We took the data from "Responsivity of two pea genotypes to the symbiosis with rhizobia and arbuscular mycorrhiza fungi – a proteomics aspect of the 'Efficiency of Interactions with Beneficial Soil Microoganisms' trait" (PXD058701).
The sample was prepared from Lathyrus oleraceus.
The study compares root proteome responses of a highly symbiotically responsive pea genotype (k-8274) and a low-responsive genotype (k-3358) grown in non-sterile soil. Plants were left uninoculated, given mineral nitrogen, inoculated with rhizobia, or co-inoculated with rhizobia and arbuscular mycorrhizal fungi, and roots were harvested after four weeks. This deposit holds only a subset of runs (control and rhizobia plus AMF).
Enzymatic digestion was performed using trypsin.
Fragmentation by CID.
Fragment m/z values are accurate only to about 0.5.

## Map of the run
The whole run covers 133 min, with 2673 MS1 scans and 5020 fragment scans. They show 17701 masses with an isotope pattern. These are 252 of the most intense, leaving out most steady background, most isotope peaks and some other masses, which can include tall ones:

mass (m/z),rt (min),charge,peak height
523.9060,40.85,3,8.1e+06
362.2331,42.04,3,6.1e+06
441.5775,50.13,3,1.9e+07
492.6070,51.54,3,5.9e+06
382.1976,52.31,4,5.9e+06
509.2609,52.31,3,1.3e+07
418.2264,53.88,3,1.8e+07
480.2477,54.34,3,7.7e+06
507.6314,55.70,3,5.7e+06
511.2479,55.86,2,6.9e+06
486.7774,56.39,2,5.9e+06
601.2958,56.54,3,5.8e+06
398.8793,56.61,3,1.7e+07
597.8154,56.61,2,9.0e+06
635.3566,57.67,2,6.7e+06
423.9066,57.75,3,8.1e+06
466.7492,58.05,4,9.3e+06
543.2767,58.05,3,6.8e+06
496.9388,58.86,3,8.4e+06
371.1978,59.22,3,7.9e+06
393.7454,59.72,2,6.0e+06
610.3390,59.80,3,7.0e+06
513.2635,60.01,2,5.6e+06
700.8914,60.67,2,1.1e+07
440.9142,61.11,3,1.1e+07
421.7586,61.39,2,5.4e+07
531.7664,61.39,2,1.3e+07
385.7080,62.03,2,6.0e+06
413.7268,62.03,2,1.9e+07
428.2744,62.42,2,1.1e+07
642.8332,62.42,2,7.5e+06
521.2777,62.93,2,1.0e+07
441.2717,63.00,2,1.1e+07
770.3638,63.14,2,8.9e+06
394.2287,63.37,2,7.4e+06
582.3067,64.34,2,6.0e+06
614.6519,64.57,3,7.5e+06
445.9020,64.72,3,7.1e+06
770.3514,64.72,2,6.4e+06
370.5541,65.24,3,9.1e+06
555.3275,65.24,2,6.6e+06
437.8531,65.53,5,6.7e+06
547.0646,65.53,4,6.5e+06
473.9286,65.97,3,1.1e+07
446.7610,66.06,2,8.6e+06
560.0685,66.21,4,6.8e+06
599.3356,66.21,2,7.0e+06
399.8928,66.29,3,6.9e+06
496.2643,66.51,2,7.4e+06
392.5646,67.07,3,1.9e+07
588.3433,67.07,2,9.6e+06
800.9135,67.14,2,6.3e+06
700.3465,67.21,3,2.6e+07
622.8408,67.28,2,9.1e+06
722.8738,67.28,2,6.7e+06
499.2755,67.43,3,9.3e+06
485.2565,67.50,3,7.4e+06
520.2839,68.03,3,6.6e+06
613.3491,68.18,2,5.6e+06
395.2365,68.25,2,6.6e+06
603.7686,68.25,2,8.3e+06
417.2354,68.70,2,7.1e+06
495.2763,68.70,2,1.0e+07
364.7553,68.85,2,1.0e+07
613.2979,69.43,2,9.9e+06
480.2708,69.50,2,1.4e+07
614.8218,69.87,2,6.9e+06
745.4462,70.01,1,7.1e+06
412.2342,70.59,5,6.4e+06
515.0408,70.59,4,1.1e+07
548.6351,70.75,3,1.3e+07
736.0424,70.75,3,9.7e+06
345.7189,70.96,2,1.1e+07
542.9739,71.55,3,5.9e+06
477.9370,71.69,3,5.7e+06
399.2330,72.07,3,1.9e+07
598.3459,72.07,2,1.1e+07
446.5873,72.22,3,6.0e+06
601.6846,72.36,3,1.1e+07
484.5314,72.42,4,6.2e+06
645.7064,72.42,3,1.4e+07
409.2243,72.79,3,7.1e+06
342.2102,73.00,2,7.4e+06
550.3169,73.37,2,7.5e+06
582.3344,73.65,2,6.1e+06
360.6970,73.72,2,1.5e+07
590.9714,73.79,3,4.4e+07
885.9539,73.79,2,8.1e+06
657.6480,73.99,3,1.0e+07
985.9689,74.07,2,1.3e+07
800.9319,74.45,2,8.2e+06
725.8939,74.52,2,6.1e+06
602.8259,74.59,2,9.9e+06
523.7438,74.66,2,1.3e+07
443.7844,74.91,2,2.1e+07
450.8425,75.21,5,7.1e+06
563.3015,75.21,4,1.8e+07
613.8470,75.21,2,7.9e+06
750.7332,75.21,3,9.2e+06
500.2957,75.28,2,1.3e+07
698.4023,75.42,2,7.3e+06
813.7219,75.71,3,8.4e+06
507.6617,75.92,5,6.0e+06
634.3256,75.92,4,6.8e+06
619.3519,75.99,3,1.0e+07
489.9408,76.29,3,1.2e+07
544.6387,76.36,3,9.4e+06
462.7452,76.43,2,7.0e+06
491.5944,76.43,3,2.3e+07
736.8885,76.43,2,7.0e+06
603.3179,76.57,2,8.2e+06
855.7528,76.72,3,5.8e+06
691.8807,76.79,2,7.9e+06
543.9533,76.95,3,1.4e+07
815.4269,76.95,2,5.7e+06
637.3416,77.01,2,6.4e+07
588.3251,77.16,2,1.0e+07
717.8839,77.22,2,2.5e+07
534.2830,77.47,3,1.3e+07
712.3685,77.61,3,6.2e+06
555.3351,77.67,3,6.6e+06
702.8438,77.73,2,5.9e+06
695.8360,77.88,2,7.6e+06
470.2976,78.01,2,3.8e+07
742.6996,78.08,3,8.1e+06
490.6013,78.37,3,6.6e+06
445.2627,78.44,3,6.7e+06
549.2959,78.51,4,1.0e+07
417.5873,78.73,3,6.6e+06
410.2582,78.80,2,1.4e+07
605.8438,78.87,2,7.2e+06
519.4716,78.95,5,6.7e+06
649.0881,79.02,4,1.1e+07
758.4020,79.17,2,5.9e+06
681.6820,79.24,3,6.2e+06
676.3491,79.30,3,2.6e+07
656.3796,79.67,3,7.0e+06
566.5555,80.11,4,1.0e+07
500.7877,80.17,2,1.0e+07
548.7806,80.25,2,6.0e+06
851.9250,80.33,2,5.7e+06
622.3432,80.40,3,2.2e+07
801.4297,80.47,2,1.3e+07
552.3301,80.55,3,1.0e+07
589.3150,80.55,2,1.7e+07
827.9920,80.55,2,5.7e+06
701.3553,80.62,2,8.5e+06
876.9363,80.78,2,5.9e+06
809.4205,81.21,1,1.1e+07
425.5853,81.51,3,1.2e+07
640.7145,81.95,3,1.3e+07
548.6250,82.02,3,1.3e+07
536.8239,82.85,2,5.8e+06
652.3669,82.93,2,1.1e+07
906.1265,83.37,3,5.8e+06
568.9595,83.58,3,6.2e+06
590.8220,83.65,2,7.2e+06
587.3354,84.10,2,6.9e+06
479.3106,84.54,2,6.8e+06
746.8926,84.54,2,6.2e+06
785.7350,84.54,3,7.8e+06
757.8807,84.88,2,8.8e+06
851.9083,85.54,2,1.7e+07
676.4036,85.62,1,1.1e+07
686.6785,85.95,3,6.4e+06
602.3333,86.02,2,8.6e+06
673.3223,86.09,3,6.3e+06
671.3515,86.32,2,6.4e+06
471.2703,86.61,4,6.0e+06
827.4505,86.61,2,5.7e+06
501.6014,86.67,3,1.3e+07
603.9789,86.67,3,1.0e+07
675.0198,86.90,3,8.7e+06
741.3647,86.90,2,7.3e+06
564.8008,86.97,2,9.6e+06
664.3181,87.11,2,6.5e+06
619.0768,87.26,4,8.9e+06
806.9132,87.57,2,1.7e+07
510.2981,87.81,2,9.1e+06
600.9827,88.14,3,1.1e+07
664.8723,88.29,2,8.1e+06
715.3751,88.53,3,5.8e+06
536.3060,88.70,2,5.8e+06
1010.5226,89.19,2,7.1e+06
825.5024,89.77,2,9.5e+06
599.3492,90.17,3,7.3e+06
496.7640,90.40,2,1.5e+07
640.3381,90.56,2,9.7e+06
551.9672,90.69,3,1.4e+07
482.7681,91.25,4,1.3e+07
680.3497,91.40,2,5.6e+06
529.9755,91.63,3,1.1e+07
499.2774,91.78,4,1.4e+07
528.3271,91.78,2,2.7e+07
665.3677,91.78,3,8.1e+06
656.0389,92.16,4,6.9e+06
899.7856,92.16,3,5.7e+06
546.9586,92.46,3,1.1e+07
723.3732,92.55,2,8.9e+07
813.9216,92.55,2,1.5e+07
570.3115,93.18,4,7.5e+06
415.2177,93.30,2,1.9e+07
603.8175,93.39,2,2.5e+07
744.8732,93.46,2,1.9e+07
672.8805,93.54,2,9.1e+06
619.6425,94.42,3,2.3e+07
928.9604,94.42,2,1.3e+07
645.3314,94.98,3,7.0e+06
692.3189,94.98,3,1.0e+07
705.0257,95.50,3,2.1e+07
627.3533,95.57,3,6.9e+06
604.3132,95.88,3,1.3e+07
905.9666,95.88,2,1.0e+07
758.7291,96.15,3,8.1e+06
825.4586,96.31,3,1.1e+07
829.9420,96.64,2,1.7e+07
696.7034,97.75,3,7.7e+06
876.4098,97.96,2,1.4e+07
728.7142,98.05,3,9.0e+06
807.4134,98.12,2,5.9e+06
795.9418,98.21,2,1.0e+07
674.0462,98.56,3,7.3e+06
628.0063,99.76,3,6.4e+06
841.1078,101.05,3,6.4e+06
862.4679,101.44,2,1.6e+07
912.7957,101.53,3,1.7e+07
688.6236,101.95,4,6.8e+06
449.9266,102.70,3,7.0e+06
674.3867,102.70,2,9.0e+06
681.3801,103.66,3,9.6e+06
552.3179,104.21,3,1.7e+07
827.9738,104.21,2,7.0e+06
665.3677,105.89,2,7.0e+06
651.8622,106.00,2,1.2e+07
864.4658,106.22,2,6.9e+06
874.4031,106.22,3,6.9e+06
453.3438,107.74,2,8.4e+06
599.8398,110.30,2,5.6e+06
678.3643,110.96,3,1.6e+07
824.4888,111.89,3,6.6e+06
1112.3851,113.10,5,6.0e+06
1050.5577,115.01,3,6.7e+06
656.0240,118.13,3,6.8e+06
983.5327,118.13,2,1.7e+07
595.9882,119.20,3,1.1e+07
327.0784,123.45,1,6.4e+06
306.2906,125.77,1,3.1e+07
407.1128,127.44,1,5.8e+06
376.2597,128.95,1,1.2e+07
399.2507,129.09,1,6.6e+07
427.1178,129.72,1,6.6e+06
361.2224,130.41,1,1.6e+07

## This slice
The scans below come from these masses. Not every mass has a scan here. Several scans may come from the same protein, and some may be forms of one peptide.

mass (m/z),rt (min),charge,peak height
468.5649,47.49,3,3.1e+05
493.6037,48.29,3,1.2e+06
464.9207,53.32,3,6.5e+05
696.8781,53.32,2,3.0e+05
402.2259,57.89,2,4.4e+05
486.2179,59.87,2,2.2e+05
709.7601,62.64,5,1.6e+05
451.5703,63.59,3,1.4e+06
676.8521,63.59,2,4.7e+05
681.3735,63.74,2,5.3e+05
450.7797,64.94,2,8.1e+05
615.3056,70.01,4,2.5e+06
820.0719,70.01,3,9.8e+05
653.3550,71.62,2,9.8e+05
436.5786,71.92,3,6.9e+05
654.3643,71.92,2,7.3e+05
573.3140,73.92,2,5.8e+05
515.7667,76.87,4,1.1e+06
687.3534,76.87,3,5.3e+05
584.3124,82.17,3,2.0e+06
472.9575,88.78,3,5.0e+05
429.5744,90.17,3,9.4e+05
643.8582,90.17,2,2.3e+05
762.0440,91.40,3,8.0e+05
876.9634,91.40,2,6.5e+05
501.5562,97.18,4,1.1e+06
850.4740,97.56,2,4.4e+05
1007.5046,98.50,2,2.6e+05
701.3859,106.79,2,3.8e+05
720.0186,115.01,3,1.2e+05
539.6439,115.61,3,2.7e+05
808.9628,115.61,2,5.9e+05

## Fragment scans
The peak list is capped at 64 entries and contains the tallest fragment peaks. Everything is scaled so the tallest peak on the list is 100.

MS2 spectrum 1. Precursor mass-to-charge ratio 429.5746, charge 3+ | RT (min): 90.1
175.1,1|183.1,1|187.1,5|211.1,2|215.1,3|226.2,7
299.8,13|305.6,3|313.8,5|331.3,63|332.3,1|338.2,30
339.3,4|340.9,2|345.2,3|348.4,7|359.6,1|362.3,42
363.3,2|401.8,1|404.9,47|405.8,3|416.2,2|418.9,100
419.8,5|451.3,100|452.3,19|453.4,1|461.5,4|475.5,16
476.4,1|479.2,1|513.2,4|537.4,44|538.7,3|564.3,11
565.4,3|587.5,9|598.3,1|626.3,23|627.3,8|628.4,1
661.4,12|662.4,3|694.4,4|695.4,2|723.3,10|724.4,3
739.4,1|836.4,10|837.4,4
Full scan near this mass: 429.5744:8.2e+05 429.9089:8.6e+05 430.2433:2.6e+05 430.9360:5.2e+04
Putative peptide: LPHMFPIIYR
Certainty: 0.99
Marked peaks: y1 at 175.1 | b2 at 211.1 | y3^2+ at 226.2 | b5^2+ at 313.8 | y5^2+ at 331.3 | y2 at 338.2 | b6^2+ at 362.3 | y6^2+ at 404.9 | b7^2+ at 418.9 | y3 at 451.3 | y3 iso1 at 452.3 | b8^2+ at 475.5 | y8^2+ at 538.7 | y4 at 564.3 | y4 iso1 at 565.4 | y9^2+ at 587.5 | b5 at 626.3 | b5 iso1 at 627.3 | y5 at 661.4 | y5 iso1 at 662.4 | b6 at 723.3 | b6 iso1 at 724.4 | b7 at 836.4 | b7 iso1 at 837.4

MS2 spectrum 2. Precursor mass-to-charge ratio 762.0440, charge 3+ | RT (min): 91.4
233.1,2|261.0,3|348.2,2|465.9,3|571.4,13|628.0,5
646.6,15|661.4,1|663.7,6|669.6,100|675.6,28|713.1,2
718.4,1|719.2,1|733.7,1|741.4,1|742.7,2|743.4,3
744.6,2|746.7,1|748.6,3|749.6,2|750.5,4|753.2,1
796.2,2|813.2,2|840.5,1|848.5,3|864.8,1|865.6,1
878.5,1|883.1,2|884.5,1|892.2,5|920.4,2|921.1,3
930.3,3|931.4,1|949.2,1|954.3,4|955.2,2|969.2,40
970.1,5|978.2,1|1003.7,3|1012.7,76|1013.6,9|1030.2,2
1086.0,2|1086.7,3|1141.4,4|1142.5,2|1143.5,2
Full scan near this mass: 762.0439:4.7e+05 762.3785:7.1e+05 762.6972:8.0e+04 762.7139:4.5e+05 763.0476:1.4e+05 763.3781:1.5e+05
Putative peptide: IFSPGSAEAVALPNPGDYHWR
Certainty: 0.99
Marked peaks: b2 at 261.0 | b3 at 348.2 | y7^2+ at 465.9 | y9^2+ at 571.4 | y10^2+ at 628.0 | y18^3+ at 646.6 | y19^3+ at 675.6 | y12^2+ at 713.1 | y13^2+ at 748.6 | y15^2+ at 848.5 | y16^2+ at 892.2 | y17^2+ at 920.4 | y7 at 930.3 | y7 iso1 at 931.4 | y18^2+ at 969.2 | y19^2+ at 1012.7 | y9 at 1141.4 | y9 iso1 at 1142.5

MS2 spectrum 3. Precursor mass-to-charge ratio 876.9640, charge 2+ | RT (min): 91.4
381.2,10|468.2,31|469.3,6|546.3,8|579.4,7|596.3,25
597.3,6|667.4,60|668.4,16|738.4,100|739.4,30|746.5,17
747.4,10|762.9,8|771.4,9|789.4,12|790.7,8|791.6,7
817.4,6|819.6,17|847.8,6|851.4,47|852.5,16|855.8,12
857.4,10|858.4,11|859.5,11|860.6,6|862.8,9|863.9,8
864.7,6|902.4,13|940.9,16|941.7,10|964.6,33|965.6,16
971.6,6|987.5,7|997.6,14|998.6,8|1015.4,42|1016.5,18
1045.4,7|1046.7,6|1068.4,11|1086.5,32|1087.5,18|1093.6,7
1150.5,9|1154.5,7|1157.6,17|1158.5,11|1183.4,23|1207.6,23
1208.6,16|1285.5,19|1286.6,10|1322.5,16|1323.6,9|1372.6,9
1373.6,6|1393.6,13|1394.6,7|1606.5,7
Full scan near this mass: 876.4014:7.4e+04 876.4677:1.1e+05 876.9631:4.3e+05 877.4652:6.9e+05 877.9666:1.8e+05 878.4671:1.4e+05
Putative peptide: LFVADGGELLAAQSYAK
Certainty: 0.99
Marked peaks: y3 at 381.2 | y4 at 468.2 | y4 iso1 at 469.3 | b5 at 546.3 | y5 at 596.3 | y5 iso1 at 597.3 | y6 at 667.4 | y6 iso1 at 668.4 | y7 at 738.4 | y7 iso1 at 739.4 | b8-H2O at 771.4 | b8 at 789.4 | y8 at 851.4 | y8 iso1 at 852.5 | b9 at 902.4 | y9 at 964.6 | y9 iso1 at 965.6 | a10 at 987.5 | b10-H2O at 997.6 | b10-H2O iso1 at 998.6 | b10 at 1015.4 | b10 iso1 at 1016.5 | b11-H2O at 1068.4 | b11 at 1086.5 | b11 iso1 at 1087.5 | y10 at 1093.6 | y11 at 1150.5 | b12 at 1157.6 | b12 iso1 at 1158.5 | y12 at 1207.6 | y12 iso1 at 1208.6 | b13 at 1285.5 | b13 iso1 at 1286.6 | y13 at 1322.5 | y13 iso1 at 1323.6 | b14 at 1372.6 | b14 iso1 at 1373.6 | y14 at 1393.6 | y14 iso1 at 1394.6 | b16 at 1606.5

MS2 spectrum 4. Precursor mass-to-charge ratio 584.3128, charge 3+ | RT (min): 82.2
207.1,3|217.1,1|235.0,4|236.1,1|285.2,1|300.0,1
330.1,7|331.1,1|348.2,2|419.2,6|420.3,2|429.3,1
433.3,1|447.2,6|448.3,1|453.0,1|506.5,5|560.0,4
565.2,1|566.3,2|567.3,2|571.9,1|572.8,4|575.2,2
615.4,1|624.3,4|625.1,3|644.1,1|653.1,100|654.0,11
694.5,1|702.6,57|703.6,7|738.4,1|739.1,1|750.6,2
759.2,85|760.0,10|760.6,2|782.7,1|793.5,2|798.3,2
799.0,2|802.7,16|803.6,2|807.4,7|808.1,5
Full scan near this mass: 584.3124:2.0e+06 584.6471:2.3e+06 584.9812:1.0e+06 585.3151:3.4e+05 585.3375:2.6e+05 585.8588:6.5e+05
Putative peptide: FSLVGEVDTAAIDKSAK
Certainty: 0.99
Marked peaks: a2 at 207.1 | b2 at 235.0 | b3-H2O at 330.1 | b3 at 348.2 | a4 at 419.2 | b4 at 447.2 | b4 iso1 at 448.3 | y11^2+ at 560.0 | y12^2+ at 624.3 | y13^2+ at 653.1 | y14^2+ at 702.6 | y15^2+ at 759.2 | y16^2+ at 802.7

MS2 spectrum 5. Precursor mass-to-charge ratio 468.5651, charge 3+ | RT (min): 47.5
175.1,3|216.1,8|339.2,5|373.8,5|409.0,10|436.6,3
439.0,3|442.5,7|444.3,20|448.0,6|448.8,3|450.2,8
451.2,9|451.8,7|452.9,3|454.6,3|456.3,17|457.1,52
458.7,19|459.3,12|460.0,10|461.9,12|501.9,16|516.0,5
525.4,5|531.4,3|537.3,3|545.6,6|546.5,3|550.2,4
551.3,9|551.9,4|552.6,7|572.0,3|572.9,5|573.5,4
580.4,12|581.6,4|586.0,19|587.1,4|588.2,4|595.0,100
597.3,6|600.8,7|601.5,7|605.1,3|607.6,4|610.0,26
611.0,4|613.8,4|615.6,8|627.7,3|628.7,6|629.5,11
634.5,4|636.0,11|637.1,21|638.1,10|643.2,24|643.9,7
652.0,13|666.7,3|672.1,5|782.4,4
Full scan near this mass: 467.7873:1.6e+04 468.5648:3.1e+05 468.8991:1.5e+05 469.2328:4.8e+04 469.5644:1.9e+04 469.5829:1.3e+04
Putative peptide: TNSVDAYKQYSK
Certainty: 0.99
Marked peaks: y6^2+ at 409.0 | y7^2+ at 444.3 | y8^2+ at 501.9 | y9^2+ at 551.3 | b10^2+ or y10-H2O^2+ at 586.0 | b6 at 588.2 | y10^2+ at 595.0 | b11^2+ at 629.5 | y11^2+ at 652.0

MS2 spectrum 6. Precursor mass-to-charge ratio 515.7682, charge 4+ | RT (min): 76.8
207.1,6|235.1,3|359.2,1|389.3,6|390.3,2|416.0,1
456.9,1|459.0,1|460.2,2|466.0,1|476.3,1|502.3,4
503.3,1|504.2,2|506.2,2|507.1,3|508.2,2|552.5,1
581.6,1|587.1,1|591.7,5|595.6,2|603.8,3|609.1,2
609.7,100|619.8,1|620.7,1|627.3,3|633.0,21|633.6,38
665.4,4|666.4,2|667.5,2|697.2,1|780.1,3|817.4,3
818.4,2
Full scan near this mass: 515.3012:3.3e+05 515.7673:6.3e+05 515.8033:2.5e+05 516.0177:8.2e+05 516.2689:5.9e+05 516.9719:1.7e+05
Putative peptide: YAGNDFKGKDGLEYITLR
Certainty: 0.99
Marked peaks: a2 at 207.1 | b2 at 235.1 | y3 at 389.3 | y3 iso1 at 390.3 | y4 at 502.3 | y4 iso1 at 503.3 | y16^3+ at 609.7 | y11^2+ at 633.0 | y5 at 665.4 | y5 iso1 at 666.4 | b14^2+ at 780.1

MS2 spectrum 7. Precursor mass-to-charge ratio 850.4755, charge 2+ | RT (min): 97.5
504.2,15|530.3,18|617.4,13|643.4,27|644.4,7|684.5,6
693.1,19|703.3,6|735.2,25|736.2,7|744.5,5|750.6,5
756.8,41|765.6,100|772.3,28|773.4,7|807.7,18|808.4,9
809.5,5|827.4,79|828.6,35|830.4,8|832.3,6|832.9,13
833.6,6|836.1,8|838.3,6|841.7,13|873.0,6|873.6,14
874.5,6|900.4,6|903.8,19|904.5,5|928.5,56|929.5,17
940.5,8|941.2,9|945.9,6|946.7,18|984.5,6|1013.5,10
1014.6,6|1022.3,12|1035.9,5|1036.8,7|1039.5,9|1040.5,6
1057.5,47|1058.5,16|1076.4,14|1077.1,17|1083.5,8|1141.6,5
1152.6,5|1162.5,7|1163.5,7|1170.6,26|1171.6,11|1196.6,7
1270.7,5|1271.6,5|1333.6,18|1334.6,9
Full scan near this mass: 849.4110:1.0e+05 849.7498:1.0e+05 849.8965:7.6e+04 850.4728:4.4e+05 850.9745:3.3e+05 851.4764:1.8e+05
Putative peptide: GLPVYIETPILNTNR
Certainty: 0.99
Marked peaks: y4 at 504.2 | b5 at 530.3 | y5 at 617.4 | b6 at 643.4 | b6 iso1 at 644.4 | a7 at 744.5 | y13^2+ at 765.6 | b7 at 772.3 | b7 iso1 at 773.4 | y7 at 827.4 | y7 iso1 at 828.6 | prec-H2O^2+ at 841.7 | b8 at 873.6 | b8 iso1 at 874.5 | y8 at 928.5 | y8 iso1 at 929.5 | y9-H2O at 1039.5 | y9 at 1057.5 | y9 iso1 at 1058.5 | b10 at 1083.5 | y10-H2O at 1152.6 | y10 at 1170.6 | y10 iso1 at 1171.6 | b11 at 1196.6 | y11 at 1333.6 | y11 iso1 at 1334.6

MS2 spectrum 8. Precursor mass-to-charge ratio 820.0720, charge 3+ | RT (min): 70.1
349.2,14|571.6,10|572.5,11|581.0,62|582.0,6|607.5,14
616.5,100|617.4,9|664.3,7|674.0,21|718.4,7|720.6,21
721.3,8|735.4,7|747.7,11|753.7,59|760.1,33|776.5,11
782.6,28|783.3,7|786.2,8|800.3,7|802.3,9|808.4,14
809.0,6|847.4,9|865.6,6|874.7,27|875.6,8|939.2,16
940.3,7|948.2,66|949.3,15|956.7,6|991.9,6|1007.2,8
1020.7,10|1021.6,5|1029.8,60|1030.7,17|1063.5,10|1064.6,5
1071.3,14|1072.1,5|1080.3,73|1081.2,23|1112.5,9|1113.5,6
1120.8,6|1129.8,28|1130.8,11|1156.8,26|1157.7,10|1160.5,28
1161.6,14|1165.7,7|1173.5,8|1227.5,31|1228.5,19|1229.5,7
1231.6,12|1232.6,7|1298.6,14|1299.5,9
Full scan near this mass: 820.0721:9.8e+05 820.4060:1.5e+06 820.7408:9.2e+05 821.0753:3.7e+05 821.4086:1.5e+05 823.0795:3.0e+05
Putative peptide: LSVTYFTKGDDAPSEEQLKSDK
Certainty: 0.99
Marked peaks: y3 at 349.2 | y10^2+ at 581.0 | y11-H2O^2+ at 607.5 | y11^2+ at 616.5 | y12^2+ at 674.0 | y6 at 718.4 | y19^3+ at 720.6 | y20^3+ at 753.7 | y14^2+ at 760.1 | y21^3+ at 782.6 | y7 at 847.4 | y16-H2O^2+ at 865.6 | y16^2+ at 874.7 | y17^2+ at 948.2 | y18^2+ at 1029.8 | y9 at 1063.5 | y9 iso1 at 1064.6 | y19^2+ at 1080.3 | b10 at 1112.5 | b10 iso1 at 1113.5 | y20^2+ at 1129.8 | b21^2+ at 1156.8 | y10 at 1160.5 | y10 iso1 at 1161.6 | b11 at 1227.5 | b11 iso1 at 1228.5 | y11 at 1231.6 | y11 iso1 at 1232.6 | b12 at 1298.6 | b12 iso1 at 1299.5

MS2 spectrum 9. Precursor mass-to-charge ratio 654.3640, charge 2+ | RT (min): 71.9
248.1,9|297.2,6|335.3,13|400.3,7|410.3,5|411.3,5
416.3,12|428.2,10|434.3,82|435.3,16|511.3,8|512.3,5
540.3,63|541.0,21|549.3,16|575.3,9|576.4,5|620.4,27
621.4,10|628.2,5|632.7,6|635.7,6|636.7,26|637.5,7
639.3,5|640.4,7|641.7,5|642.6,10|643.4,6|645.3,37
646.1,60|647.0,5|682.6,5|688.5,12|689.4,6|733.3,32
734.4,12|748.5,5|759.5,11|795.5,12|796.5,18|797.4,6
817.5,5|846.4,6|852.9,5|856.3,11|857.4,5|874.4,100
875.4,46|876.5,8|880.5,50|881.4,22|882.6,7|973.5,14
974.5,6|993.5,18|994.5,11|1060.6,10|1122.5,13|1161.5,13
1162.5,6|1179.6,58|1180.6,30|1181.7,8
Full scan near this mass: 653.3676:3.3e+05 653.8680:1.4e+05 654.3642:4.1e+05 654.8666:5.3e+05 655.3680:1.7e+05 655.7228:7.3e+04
Putative peptide: KGEIFLADVSTK
Certainty: 0.99
Marked peaks: y2 at 248.1 | b3-H2O at 297.2 | y3 at 335.3 | a4 at 400.3 | b4-H2O at 410.3 | b4-NH3 at 411.3 | y4-H2O at 416.3 | b4 at 428.2 | y4 at 434.3 | y4 iso1 at 435.3 | y5 at 549.3 | b5 at 575.3 | y6 at 620.4 | y6 iso1 at 621.4 | prec-H2O^2+ at 645.3 | b6 at 688.5 | b6 iso1 at 689.4 | y7 at 733.3 | y7 iso1 at 734.4 | b7 at 759.5 | a8 at 846.4 | b8-H2O at 856.3 | b8 at 874.4 | b8 iso1 at 875.4 | y8 at 880.5 | y8 iso1 at 881.4 | b9 at 973.5 | b9 iso1 at 974.5 | y9 at 993.5 | y9 iso1 at 994.5 | b10 at 1060.6 | y10 at 1122.5 | b11 at 1161.5 | y11 at 1179.6 | y11 iso1 at 1180.6

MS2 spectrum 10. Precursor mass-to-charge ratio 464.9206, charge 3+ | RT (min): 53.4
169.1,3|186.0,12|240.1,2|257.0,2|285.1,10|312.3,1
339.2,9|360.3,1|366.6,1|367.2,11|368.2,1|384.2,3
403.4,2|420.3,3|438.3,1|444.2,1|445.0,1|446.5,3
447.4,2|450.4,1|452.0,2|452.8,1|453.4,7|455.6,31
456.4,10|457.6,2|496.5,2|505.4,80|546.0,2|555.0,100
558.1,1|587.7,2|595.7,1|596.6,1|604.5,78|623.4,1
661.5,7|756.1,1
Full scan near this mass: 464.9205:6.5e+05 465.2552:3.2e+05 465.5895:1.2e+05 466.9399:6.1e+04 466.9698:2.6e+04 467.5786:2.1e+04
Putative peptide: ANVVVATDGSGKFK
Certainty: 0.99
Marked peaks: b2-NH3 at 169.1 | b2 at 186.0 | b3 at 285.1 | b4-NH3 at 367.2 | b4-NH3 iso1 at 368.2 | b4 at 384.2 | y8^2+ at 420.3 | y9^2+ at 455.6 | y10^2+ at 505.4 | y11^2+ at 555.0 | y12^2+ at 604.5 | y13^2+ at 661.5

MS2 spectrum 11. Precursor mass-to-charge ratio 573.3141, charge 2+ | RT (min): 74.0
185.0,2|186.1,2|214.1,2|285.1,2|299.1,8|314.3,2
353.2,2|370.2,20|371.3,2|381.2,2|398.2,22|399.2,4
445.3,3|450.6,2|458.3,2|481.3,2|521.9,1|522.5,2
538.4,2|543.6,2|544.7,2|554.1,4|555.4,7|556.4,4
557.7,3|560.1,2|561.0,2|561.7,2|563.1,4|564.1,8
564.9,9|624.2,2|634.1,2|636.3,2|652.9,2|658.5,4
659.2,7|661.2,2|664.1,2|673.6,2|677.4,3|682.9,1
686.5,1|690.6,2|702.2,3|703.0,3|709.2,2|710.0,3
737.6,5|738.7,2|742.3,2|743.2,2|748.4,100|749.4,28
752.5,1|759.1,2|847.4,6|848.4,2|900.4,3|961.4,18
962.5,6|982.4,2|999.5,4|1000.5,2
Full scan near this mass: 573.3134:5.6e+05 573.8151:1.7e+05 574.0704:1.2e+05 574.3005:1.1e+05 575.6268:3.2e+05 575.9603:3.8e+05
Putative peptide: LANVPEEFVK
Certainty: 0.99
Marked peaks: b2 at 185.0 | b3 at 299.1 | a4 at 370.2 | b4-NH3 at 381.2 | b4 at 398.2 | b4 iso1 at 399.2 | y6 at 748.4 | y6 iso1 at 749.4 | y7 at 847.4 | y7 iso1 at 848.4 | b8 at 900.4 | y8 at 961.4 | y8 iso1 at 962.5 | b9-NH3 at 982.4 | b9 at 999.5 | b9 iso1 at 1000.5

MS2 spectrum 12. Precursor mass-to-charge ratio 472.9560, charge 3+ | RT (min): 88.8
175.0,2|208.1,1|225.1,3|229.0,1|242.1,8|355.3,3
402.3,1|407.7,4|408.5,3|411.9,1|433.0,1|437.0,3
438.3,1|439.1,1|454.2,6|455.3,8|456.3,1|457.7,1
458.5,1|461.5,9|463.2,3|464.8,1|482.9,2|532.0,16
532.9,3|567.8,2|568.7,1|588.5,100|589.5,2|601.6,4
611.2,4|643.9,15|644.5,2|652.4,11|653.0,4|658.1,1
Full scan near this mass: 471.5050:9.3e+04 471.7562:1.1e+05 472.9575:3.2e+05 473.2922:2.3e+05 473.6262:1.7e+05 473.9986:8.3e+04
Putative peptide: LQLFRGDTILIK
Certainty: 0.90
Marked peaks: b2-NH3 at 225.1 | b2 at 242.1 | y9^2+ at 532.0 | y10^2+ at 588.5 | y11-NH3^2+ or y11-H2O^2+ at 643.9 | y11^2+ at 652.4

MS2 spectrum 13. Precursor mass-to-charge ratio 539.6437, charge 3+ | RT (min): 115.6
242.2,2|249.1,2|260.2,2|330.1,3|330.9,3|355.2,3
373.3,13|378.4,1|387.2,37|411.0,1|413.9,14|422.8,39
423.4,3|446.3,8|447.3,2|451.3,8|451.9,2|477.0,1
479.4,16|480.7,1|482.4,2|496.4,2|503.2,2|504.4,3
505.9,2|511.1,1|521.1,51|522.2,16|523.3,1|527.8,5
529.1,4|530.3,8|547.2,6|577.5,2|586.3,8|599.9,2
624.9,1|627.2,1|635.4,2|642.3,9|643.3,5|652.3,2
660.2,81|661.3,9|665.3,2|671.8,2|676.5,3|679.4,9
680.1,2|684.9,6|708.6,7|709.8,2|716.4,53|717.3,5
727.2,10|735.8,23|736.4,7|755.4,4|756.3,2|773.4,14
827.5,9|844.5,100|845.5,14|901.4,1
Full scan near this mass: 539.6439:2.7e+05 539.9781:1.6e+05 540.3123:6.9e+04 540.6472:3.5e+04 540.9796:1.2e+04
Putative peptide: FTVAQLIQGNVWLK
Certainty: 0.99
Marked peaks: b7^2+ at 387.2 | y7^2+ at 422.8 | y3 at 446.3 | y3 iso1 at 447.3 | b8^2+ at 451.3 | y8^2+ at 479.4 | b5-NH3 at 530.3 | b5 at 547.2 | b11^2+ at 586.3 | y11^2+ at 635.4 | b6-H2O or y5-NH3 at 642.3 | b6 at 660.2 | b6 iso1 at 661.3 | b12^2+ at 679.4 | y12^2+ at 684.9 | y6 at 716.4 | y6 iso1 at 717.3 | b13^2+ or y13^2+ at 735.8 | b7 at 773.4 | y7 at 844.5 | y7 iso1 at 845.5

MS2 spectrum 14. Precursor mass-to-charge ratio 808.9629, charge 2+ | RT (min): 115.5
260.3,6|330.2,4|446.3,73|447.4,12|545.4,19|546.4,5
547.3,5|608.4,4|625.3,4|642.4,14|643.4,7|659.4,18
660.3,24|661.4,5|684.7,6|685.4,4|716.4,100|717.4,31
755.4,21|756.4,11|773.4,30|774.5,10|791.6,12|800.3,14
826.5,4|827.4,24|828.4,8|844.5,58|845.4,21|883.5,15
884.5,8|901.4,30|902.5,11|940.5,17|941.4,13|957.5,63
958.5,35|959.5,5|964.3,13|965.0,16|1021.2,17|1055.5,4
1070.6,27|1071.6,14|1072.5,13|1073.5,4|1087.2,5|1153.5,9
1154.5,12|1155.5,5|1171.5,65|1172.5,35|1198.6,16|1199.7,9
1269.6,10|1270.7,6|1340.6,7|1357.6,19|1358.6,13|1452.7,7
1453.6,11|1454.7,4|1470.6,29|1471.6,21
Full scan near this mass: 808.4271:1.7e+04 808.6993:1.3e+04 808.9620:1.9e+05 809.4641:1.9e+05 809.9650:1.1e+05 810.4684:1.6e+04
Same neutral mass as scan 13, at another charge and at about the same time. Shared peaks include scan 13's b5, b6, b7, y3, y6 and y7.
Putative peptide: FTVAQLIQGNVWLK
Certainty: 0.99
Marked peaks: y2 at 260.3 | b3-H2O at 330.2 | y3 at 446.3 | y3 iso1 at 447.4 | y4 at 545.4 | y4 iso1 at 546.4 | b5 at 547.3 | b6-H2O or y5-NH3 at 642.4 | y5 at 659.4 | b6 at 660.3 | b6 iso1 at 661.4 | y6 at 716.4 | y6 iso1 at 717.4 | b7-H2O at 755.4 | b7 at 773.4 | b7 iso1 at 774.5 | y7-NH3 at 827.4 | y7-NH3 iso1 at 828.4 | y7 at 844.5 | y7 iso1 at 845.4 | b8-H2O at 883.5 | b8-H2O iso1 at 884.5 | b8 at 901.4 | b8 iso1 at 902.5 | b9-H2O or y8-NH3 at 940.5 | y8 at 957.5 | b10-NH3 at 1055.5 | y9 at 1070.6 | y9 iso1 at 1071.6 | b11-H2O at 1153.5 | b11-NH3 at 1154.5 | b11-NH3 iso1 at 1155.5 | b11 at 1171.5 | b11 iso1 at 1172.5 | y10 at 1198.6 | y10 iso1 at 1199.7 | y11 at 1269.6 | y11 iso1 at 1270.7 | b12-NH3 at 1340.6 | b12 at 1357.6 | b12 iso1 at 1358.6 | b13 at 1470.6 | b13 iso1 at 1471.6

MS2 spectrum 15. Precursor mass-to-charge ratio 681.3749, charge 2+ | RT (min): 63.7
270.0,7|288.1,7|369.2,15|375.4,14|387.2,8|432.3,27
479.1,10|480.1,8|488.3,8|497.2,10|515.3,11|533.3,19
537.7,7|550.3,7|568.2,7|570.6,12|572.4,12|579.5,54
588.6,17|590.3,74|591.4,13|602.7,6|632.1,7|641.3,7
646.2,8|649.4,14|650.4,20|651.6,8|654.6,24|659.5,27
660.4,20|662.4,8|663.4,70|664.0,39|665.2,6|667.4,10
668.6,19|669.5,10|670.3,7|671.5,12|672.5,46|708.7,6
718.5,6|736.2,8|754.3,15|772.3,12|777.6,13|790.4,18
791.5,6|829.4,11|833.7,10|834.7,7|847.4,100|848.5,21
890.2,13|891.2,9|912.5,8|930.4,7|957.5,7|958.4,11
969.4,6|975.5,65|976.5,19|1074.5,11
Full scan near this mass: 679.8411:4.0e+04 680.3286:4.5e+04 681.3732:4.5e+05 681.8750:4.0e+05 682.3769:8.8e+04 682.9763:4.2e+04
Putative peptide: VSTVQGLSGTGSLR
Certainty: 0.99
Marked peaks: b3-H2O at 270.0 | b4-H2O at 369.2 | y3 at 375.4 | b4 at 387.2 | y4 at 432.3 | y10^2+ at 488.3 | b5-H2O at 497.2 | b5 at 515.3 | y5 at 533.3 | b6 at 572.4 | y12-H2O^2+ at 579.5 | y12^2+ at 588.6 | y6 at 590.3 | y6 iso1 at 591.4 | b7-H2O at 667.4 | prec-H2O^2+ at 672.5 | b8-H2O at 754.3 | y8 at 790.4 | y8 iso1 at 791.5 | b9 at 829.4 | y9 at 847.4 | y9 iso1 at 848.5 | b10-H2O at 912.5 | b10 at 930.4 | y10-H2O at 957.5 | b11-H2O at 969.4 | y10 at 975.5 | y10 iso1 at 976.5 | b12 or y11 at 1074.5

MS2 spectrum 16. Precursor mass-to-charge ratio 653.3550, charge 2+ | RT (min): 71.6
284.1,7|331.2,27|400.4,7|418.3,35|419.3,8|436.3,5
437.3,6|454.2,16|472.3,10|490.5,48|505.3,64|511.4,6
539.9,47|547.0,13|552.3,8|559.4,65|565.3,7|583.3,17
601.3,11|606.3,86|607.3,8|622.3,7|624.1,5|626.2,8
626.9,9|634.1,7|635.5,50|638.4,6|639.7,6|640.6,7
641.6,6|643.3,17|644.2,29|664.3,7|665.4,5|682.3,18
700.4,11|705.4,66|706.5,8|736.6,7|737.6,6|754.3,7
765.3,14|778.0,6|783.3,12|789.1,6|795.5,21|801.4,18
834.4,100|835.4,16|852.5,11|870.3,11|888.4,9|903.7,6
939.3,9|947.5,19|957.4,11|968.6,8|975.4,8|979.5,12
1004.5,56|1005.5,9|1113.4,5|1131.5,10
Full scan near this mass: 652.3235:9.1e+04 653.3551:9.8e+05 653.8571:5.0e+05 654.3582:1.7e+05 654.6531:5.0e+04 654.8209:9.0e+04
Putative peptide: TSIGLEVTSSGVR
Certainty: 0.99
Marked peaks: b3-H2O at 284.1 | y3 at 331.2 | y4-H2O at 400.4 | y4 at 418.3 | y4 iso1 at 419.3 | b5-H2O at 454.2 | b5 at 472.3 | y5 at 505.3 | y11^2+ at 559.4 | b6-H2O at 583.3 | b6 at 601.3 | y6 at 606.3 | y6 iso1 at 607.3 | prec-H2O^2+ at 644.2 | b7-H2O at 682.3 | b7 at 700.4 | y7 at 705.4 | y7 iso1 at 706.5 | b8-H2O at 783.3 | b8 at 801.4 | y8 at 834.4 | y8 iso1 at 835.4 | b9 at 888.4 | y9 at 947.5 | b10-H2O at 957.4 | b10 at 975.4 | y10 at 1004.5 | y10 iso1 at 1005.5 | b12 at 1131.5

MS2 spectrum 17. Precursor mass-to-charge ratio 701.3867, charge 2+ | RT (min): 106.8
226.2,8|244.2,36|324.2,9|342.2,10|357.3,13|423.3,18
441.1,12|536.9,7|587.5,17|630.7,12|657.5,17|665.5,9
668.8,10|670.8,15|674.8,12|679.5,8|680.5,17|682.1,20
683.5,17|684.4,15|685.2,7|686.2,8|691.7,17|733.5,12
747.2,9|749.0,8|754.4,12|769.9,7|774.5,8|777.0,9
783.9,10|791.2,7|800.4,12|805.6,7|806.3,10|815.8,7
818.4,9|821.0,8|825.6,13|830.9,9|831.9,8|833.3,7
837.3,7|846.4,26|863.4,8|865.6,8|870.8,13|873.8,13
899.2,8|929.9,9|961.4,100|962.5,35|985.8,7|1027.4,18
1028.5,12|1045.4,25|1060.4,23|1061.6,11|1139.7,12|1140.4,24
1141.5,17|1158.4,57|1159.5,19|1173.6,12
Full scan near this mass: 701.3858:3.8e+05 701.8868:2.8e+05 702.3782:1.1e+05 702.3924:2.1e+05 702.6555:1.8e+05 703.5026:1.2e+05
Putative peptide: EVLVDFDNLLPK
Certainty: 0.99
Marked peaks: y2 at 244.2 | b3 at 342.2 | b4 at 441.1 | y10^2+ at 587.5 | b7 at 818.4 | y7 at 846.4 | y8 at 961.4 | y8 iso1 at 962.5 | b9-H2O at 1027.4 | b9-H2O iso1 at 1028.5 | b9 at 1045.4 | y9 at 1060.4 | b10-H2O at 1140.4 | b10-H2O iso1 at 1141.5 | b10 at 1158.4 | b10 iso1 at 1159.5 | y10 at 1173.6

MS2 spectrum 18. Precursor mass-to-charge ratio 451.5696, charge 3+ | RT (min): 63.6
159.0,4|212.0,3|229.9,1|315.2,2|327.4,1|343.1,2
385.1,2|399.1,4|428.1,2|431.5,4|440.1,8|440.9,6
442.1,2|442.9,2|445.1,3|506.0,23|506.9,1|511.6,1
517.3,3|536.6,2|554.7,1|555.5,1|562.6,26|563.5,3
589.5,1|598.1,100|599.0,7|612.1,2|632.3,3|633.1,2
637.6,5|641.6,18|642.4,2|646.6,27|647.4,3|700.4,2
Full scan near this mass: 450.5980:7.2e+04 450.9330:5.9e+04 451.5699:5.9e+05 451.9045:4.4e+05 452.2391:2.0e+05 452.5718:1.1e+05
Putative peptide: ASALIQHDWSPK
Certainty: 0.99
Marked peaks: b3-H2O at 212.0 | b4 at 343.1 | y7-H2O^2+ at 440.1 | y8^2+ at 506.0 | y4 at 517.3 | y9^2+ at 562.6 | y10^2+ at 598.1 | y5 at 632.3 | y11^2+ at 641.6

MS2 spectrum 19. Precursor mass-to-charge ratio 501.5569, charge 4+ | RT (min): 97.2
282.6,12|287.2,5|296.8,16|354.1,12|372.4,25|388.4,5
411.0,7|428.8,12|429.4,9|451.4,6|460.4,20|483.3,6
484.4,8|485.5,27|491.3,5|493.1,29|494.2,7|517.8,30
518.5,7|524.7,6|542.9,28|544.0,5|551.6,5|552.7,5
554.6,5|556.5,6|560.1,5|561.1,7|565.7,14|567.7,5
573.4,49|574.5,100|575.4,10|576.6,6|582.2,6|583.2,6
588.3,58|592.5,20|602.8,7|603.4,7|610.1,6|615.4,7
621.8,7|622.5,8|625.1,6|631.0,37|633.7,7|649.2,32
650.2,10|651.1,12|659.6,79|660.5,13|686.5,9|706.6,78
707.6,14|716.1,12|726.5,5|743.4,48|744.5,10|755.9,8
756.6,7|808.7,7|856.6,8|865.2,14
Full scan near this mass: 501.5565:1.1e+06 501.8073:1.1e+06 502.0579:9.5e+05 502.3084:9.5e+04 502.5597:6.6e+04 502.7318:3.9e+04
Putative peptide: LKNHVDLVDLLGIANLKK
Certainty: 0.99
Marked peaks: b5^2+ at 296.8 | b6^2+ at 354.1 | y7^2+ at 372.4 | y3 at 388.4 | y8^2+ at 428.8 | b8^2+ at 460.4 | y9^2+ at 485.5 | b4 at 493.1 | b4 iso1 at 494.2 | b9^2+ at 517.8 | y10^2+ at 542.9 | y5 at 573.4 | b10^2+ at 574.5 | y16^3+ at 588.3 | y11^2+ or b5 at 592.5 | b11^2+ or y17^3+ at 631.0 | y12^2+ at 649.2 | b12^2+ at 659.6 | y6 at 686.5 | y13^2+ at 706.6 | b13^2+ at 716.1 | y7 at 743.4 | y7 iso1 at 744.5 | y14^2+ at 755.9 | b15^2+ at 808.7 | y8 at 856.6 | b16^2+ at 865.2

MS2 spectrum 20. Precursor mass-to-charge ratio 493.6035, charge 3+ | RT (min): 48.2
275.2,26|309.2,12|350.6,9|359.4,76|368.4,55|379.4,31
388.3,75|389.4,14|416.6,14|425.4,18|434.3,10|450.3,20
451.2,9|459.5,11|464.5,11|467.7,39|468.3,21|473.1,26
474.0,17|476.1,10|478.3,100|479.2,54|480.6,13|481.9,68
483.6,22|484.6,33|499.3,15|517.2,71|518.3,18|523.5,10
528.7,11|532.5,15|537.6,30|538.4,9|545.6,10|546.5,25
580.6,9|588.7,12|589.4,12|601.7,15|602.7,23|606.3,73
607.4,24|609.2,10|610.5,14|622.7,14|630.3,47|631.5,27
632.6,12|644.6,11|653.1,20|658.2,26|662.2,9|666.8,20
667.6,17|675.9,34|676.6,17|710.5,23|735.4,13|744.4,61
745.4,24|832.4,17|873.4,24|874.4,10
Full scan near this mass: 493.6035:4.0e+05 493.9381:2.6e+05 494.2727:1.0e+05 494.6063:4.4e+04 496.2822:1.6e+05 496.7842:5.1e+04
Putative peptide: RGTYKENIEIGAK
Certainty: 0.99
Marked peaks: y3 at 275.2 | b6^2+ at 368.4 | y4 at 388.3 | y4 iso1 at 389.4 | b7^2+ at 425.4 | b4 at 478.3 | b8^2+ at 481.9 | y5 at 517.2 | y5 iso1 at 518.3 | b9^2+ at 546.5 | b5 at 606.3 | b5 iso1 at 607.4 | y6 at 630.3 | b12^2+ at 666.8 | b6 at 735.4 | y7 at 744.4 | y7 iso1 at 745.4 | y8 at 873.4 | y8 iso1 at 874.4

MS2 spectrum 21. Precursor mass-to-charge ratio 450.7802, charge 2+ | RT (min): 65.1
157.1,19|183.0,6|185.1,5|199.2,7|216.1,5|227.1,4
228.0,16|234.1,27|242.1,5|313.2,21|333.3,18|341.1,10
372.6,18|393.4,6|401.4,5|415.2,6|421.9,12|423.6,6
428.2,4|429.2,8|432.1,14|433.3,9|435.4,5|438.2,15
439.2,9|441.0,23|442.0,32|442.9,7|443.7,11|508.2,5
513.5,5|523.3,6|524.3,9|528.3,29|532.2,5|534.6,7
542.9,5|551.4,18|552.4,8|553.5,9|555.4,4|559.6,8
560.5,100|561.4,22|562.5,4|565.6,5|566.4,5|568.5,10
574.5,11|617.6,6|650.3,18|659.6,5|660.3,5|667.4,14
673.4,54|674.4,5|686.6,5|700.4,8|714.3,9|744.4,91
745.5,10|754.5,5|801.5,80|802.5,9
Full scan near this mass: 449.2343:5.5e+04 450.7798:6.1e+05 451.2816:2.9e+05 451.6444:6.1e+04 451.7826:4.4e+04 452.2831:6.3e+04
Putative peptide: VGALNIVSK
Certainty: 0.99
Marked peaks: b2 at 157.1 | y2-H2O at 216.1 | b3 at 228.0 | y2 at 234.1 | a4 at 313.2 | y3 at 333.3 | b4 at 341.1 | y4-H2O at 428.2 | y4-NH3 at 429.2 | b5-NH3 at 438.2 | prec-H2O^2+ at 442.0 | y5 at 560.5 | y5 iso1 at 561.4 | b7-NH3 at 650.3 | b7 at 667.4 | y6 at 673.4 | y6 iso1 at 674.4 | y7 at 744.4 | y7 iso1 at 745.5 | b8 at 754.5 | y8 at 801.5 | y8 iso1 at 802.5

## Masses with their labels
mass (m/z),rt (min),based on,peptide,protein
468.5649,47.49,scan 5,TNSVDAYKQYSK,glutamate synthase (NADH) (A0A9D4W301)
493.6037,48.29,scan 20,RGTYKENIEIGAK,Pectinesterase (A0A9D4Y0A7)
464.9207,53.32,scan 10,ANVVVATDGSGKFK,Pectinesterase (A0A9D4Y0A7)
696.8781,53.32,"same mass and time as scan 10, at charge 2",ANVVVATDGSGKFK,Pectinesterase (A0A9D4Y0A7)
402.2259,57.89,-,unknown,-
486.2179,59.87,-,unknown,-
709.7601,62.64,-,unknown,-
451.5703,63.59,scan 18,ASALIQHDWSPK,Uncharacterized protein (A0A9D4XIS5)
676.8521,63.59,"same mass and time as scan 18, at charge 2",ASALIQHDWSPK,Uncharacterized protein (A0A9D4XIS5)
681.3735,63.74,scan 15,VSTVQGLSGTGSLR,Aspartate aminotransferase (A0A9D5ACJ8)
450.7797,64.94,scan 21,VGALNIVSK,Aspartate aminotransferase (A0A9D5ACJ8)
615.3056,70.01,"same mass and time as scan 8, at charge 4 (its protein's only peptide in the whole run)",LSVTYFTKGDDAPSEEQLKSDK,Disease resistance response protein Pi49 (A0A9D5BMZ2) (rests on one peptide)
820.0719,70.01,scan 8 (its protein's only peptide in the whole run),LSVTYFTKGDDAPSEEQLKSDK,Disease resistance response protein Pi49 (A0A9D5BMZ2) (rests on one peptide)
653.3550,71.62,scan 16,TSIGLEVTSSGVR,Uncharacterized protein (A0A9D4XIS5)
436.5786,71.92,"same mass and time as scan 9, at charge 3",KGEIFLADVSTK,Uncharacterized protein (A0A9D4XIS5)
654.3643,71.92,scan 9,KGEIFLADVSTK,Uncharacterized protein (A0A9D4XIS5)
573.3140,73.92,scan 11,LANVPEEFVK,Biotin carboxylase (A0A9D4VGS8)
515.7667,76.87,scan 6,YAGNDFKGKDGLEYITLR,"20 kDa chaperonin, chloroplastic (A0A9D5GY82)"
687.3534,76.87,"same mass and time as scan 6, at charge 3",YAGNDFKGKDGLEYITLR,"20 kDa chaperonin, chloroplastic (A0A9D5GY82)"
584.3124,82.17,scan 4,FSLVGEVDTAAIDKSAK,Uncharacterized protein (A0A9D4XIS5)
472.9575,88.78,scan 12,LQLFRGDTILIK,AAA ATPase cdc48 (A0A9D4XVS1)
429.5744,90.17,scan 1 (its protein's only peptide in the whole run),LPHMFPIIYR,Nodule-specific cysteine-rich peptide G12 (A0A7T8DV29) (rests on one peptide)
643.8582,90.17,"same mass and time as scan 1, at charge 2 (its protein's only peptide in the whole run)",LPHMFPIIYR,Nodule-specific cysteine-rich peptide G12 (A0A7T8DV29) (rests on one peptide)
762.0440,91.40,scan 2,IFSPGSAEAVALPNPGDYHWR,glutamate synthase (NADH) (A0A9D4W301)
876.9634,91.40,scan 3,LFVADGGELLAAQSYAK,Aspartate aminotransferase (A0A9D5ACJ8)
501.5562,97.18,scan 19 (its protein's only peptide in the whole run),LKNHVDLVDLLGIANLKK,serine--tRNA ligase (A0A9D5AAJ3) (rests on one peptide)
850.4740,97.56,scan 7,GLPVYIETPILNTNR,glutamate synthase (NADH) (A0A9D4W301)
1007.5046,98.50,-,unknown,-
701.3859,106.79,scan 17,EVLVDFDNLLPK,glutamate synthase (NADH) (A0A9D4W301)
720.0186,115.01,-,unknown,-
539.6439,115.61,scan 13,FTVAQLIQGNVWLK,Pectinesterase (A0A9D4Y0A7)
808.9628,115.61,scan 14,FTVAQLIQGNVWLK,Pectinesterase (A0A9D4Y0A7)

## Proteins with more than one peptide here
- Scans 2, 5, 7 and 17: 4 peptides of glutamate synthase (NADH) (KIW84_061046, A0A9D4W301). These scans cover residues 900-920, 942-953, 1372-1386 and 1588-1599 of its 2195 residues.
- Scans 3, 15 and 21: 3 peptides of Aspartate aminotransferase (KIW84_050769, A0A9D5ACJ8). These scans cover residues 150-163, 286-302 and 311-319 of its 456 residues.
- Scans 4, 9, 16 and 18: 4 peptides of Uncharacterized protein (KIW84_043896, A0A9D4XIS5). These scans cover residues 35-59, 237-248 and 251-267 of its 276 residues.
- Scans 10, 13, 14 and 20: 3 peptides of Pectinesterase (KIW84_034786, A0A9D4Y0A7). These scans cover residues 239-252, 275-287 and 530-543 of its 553 residues.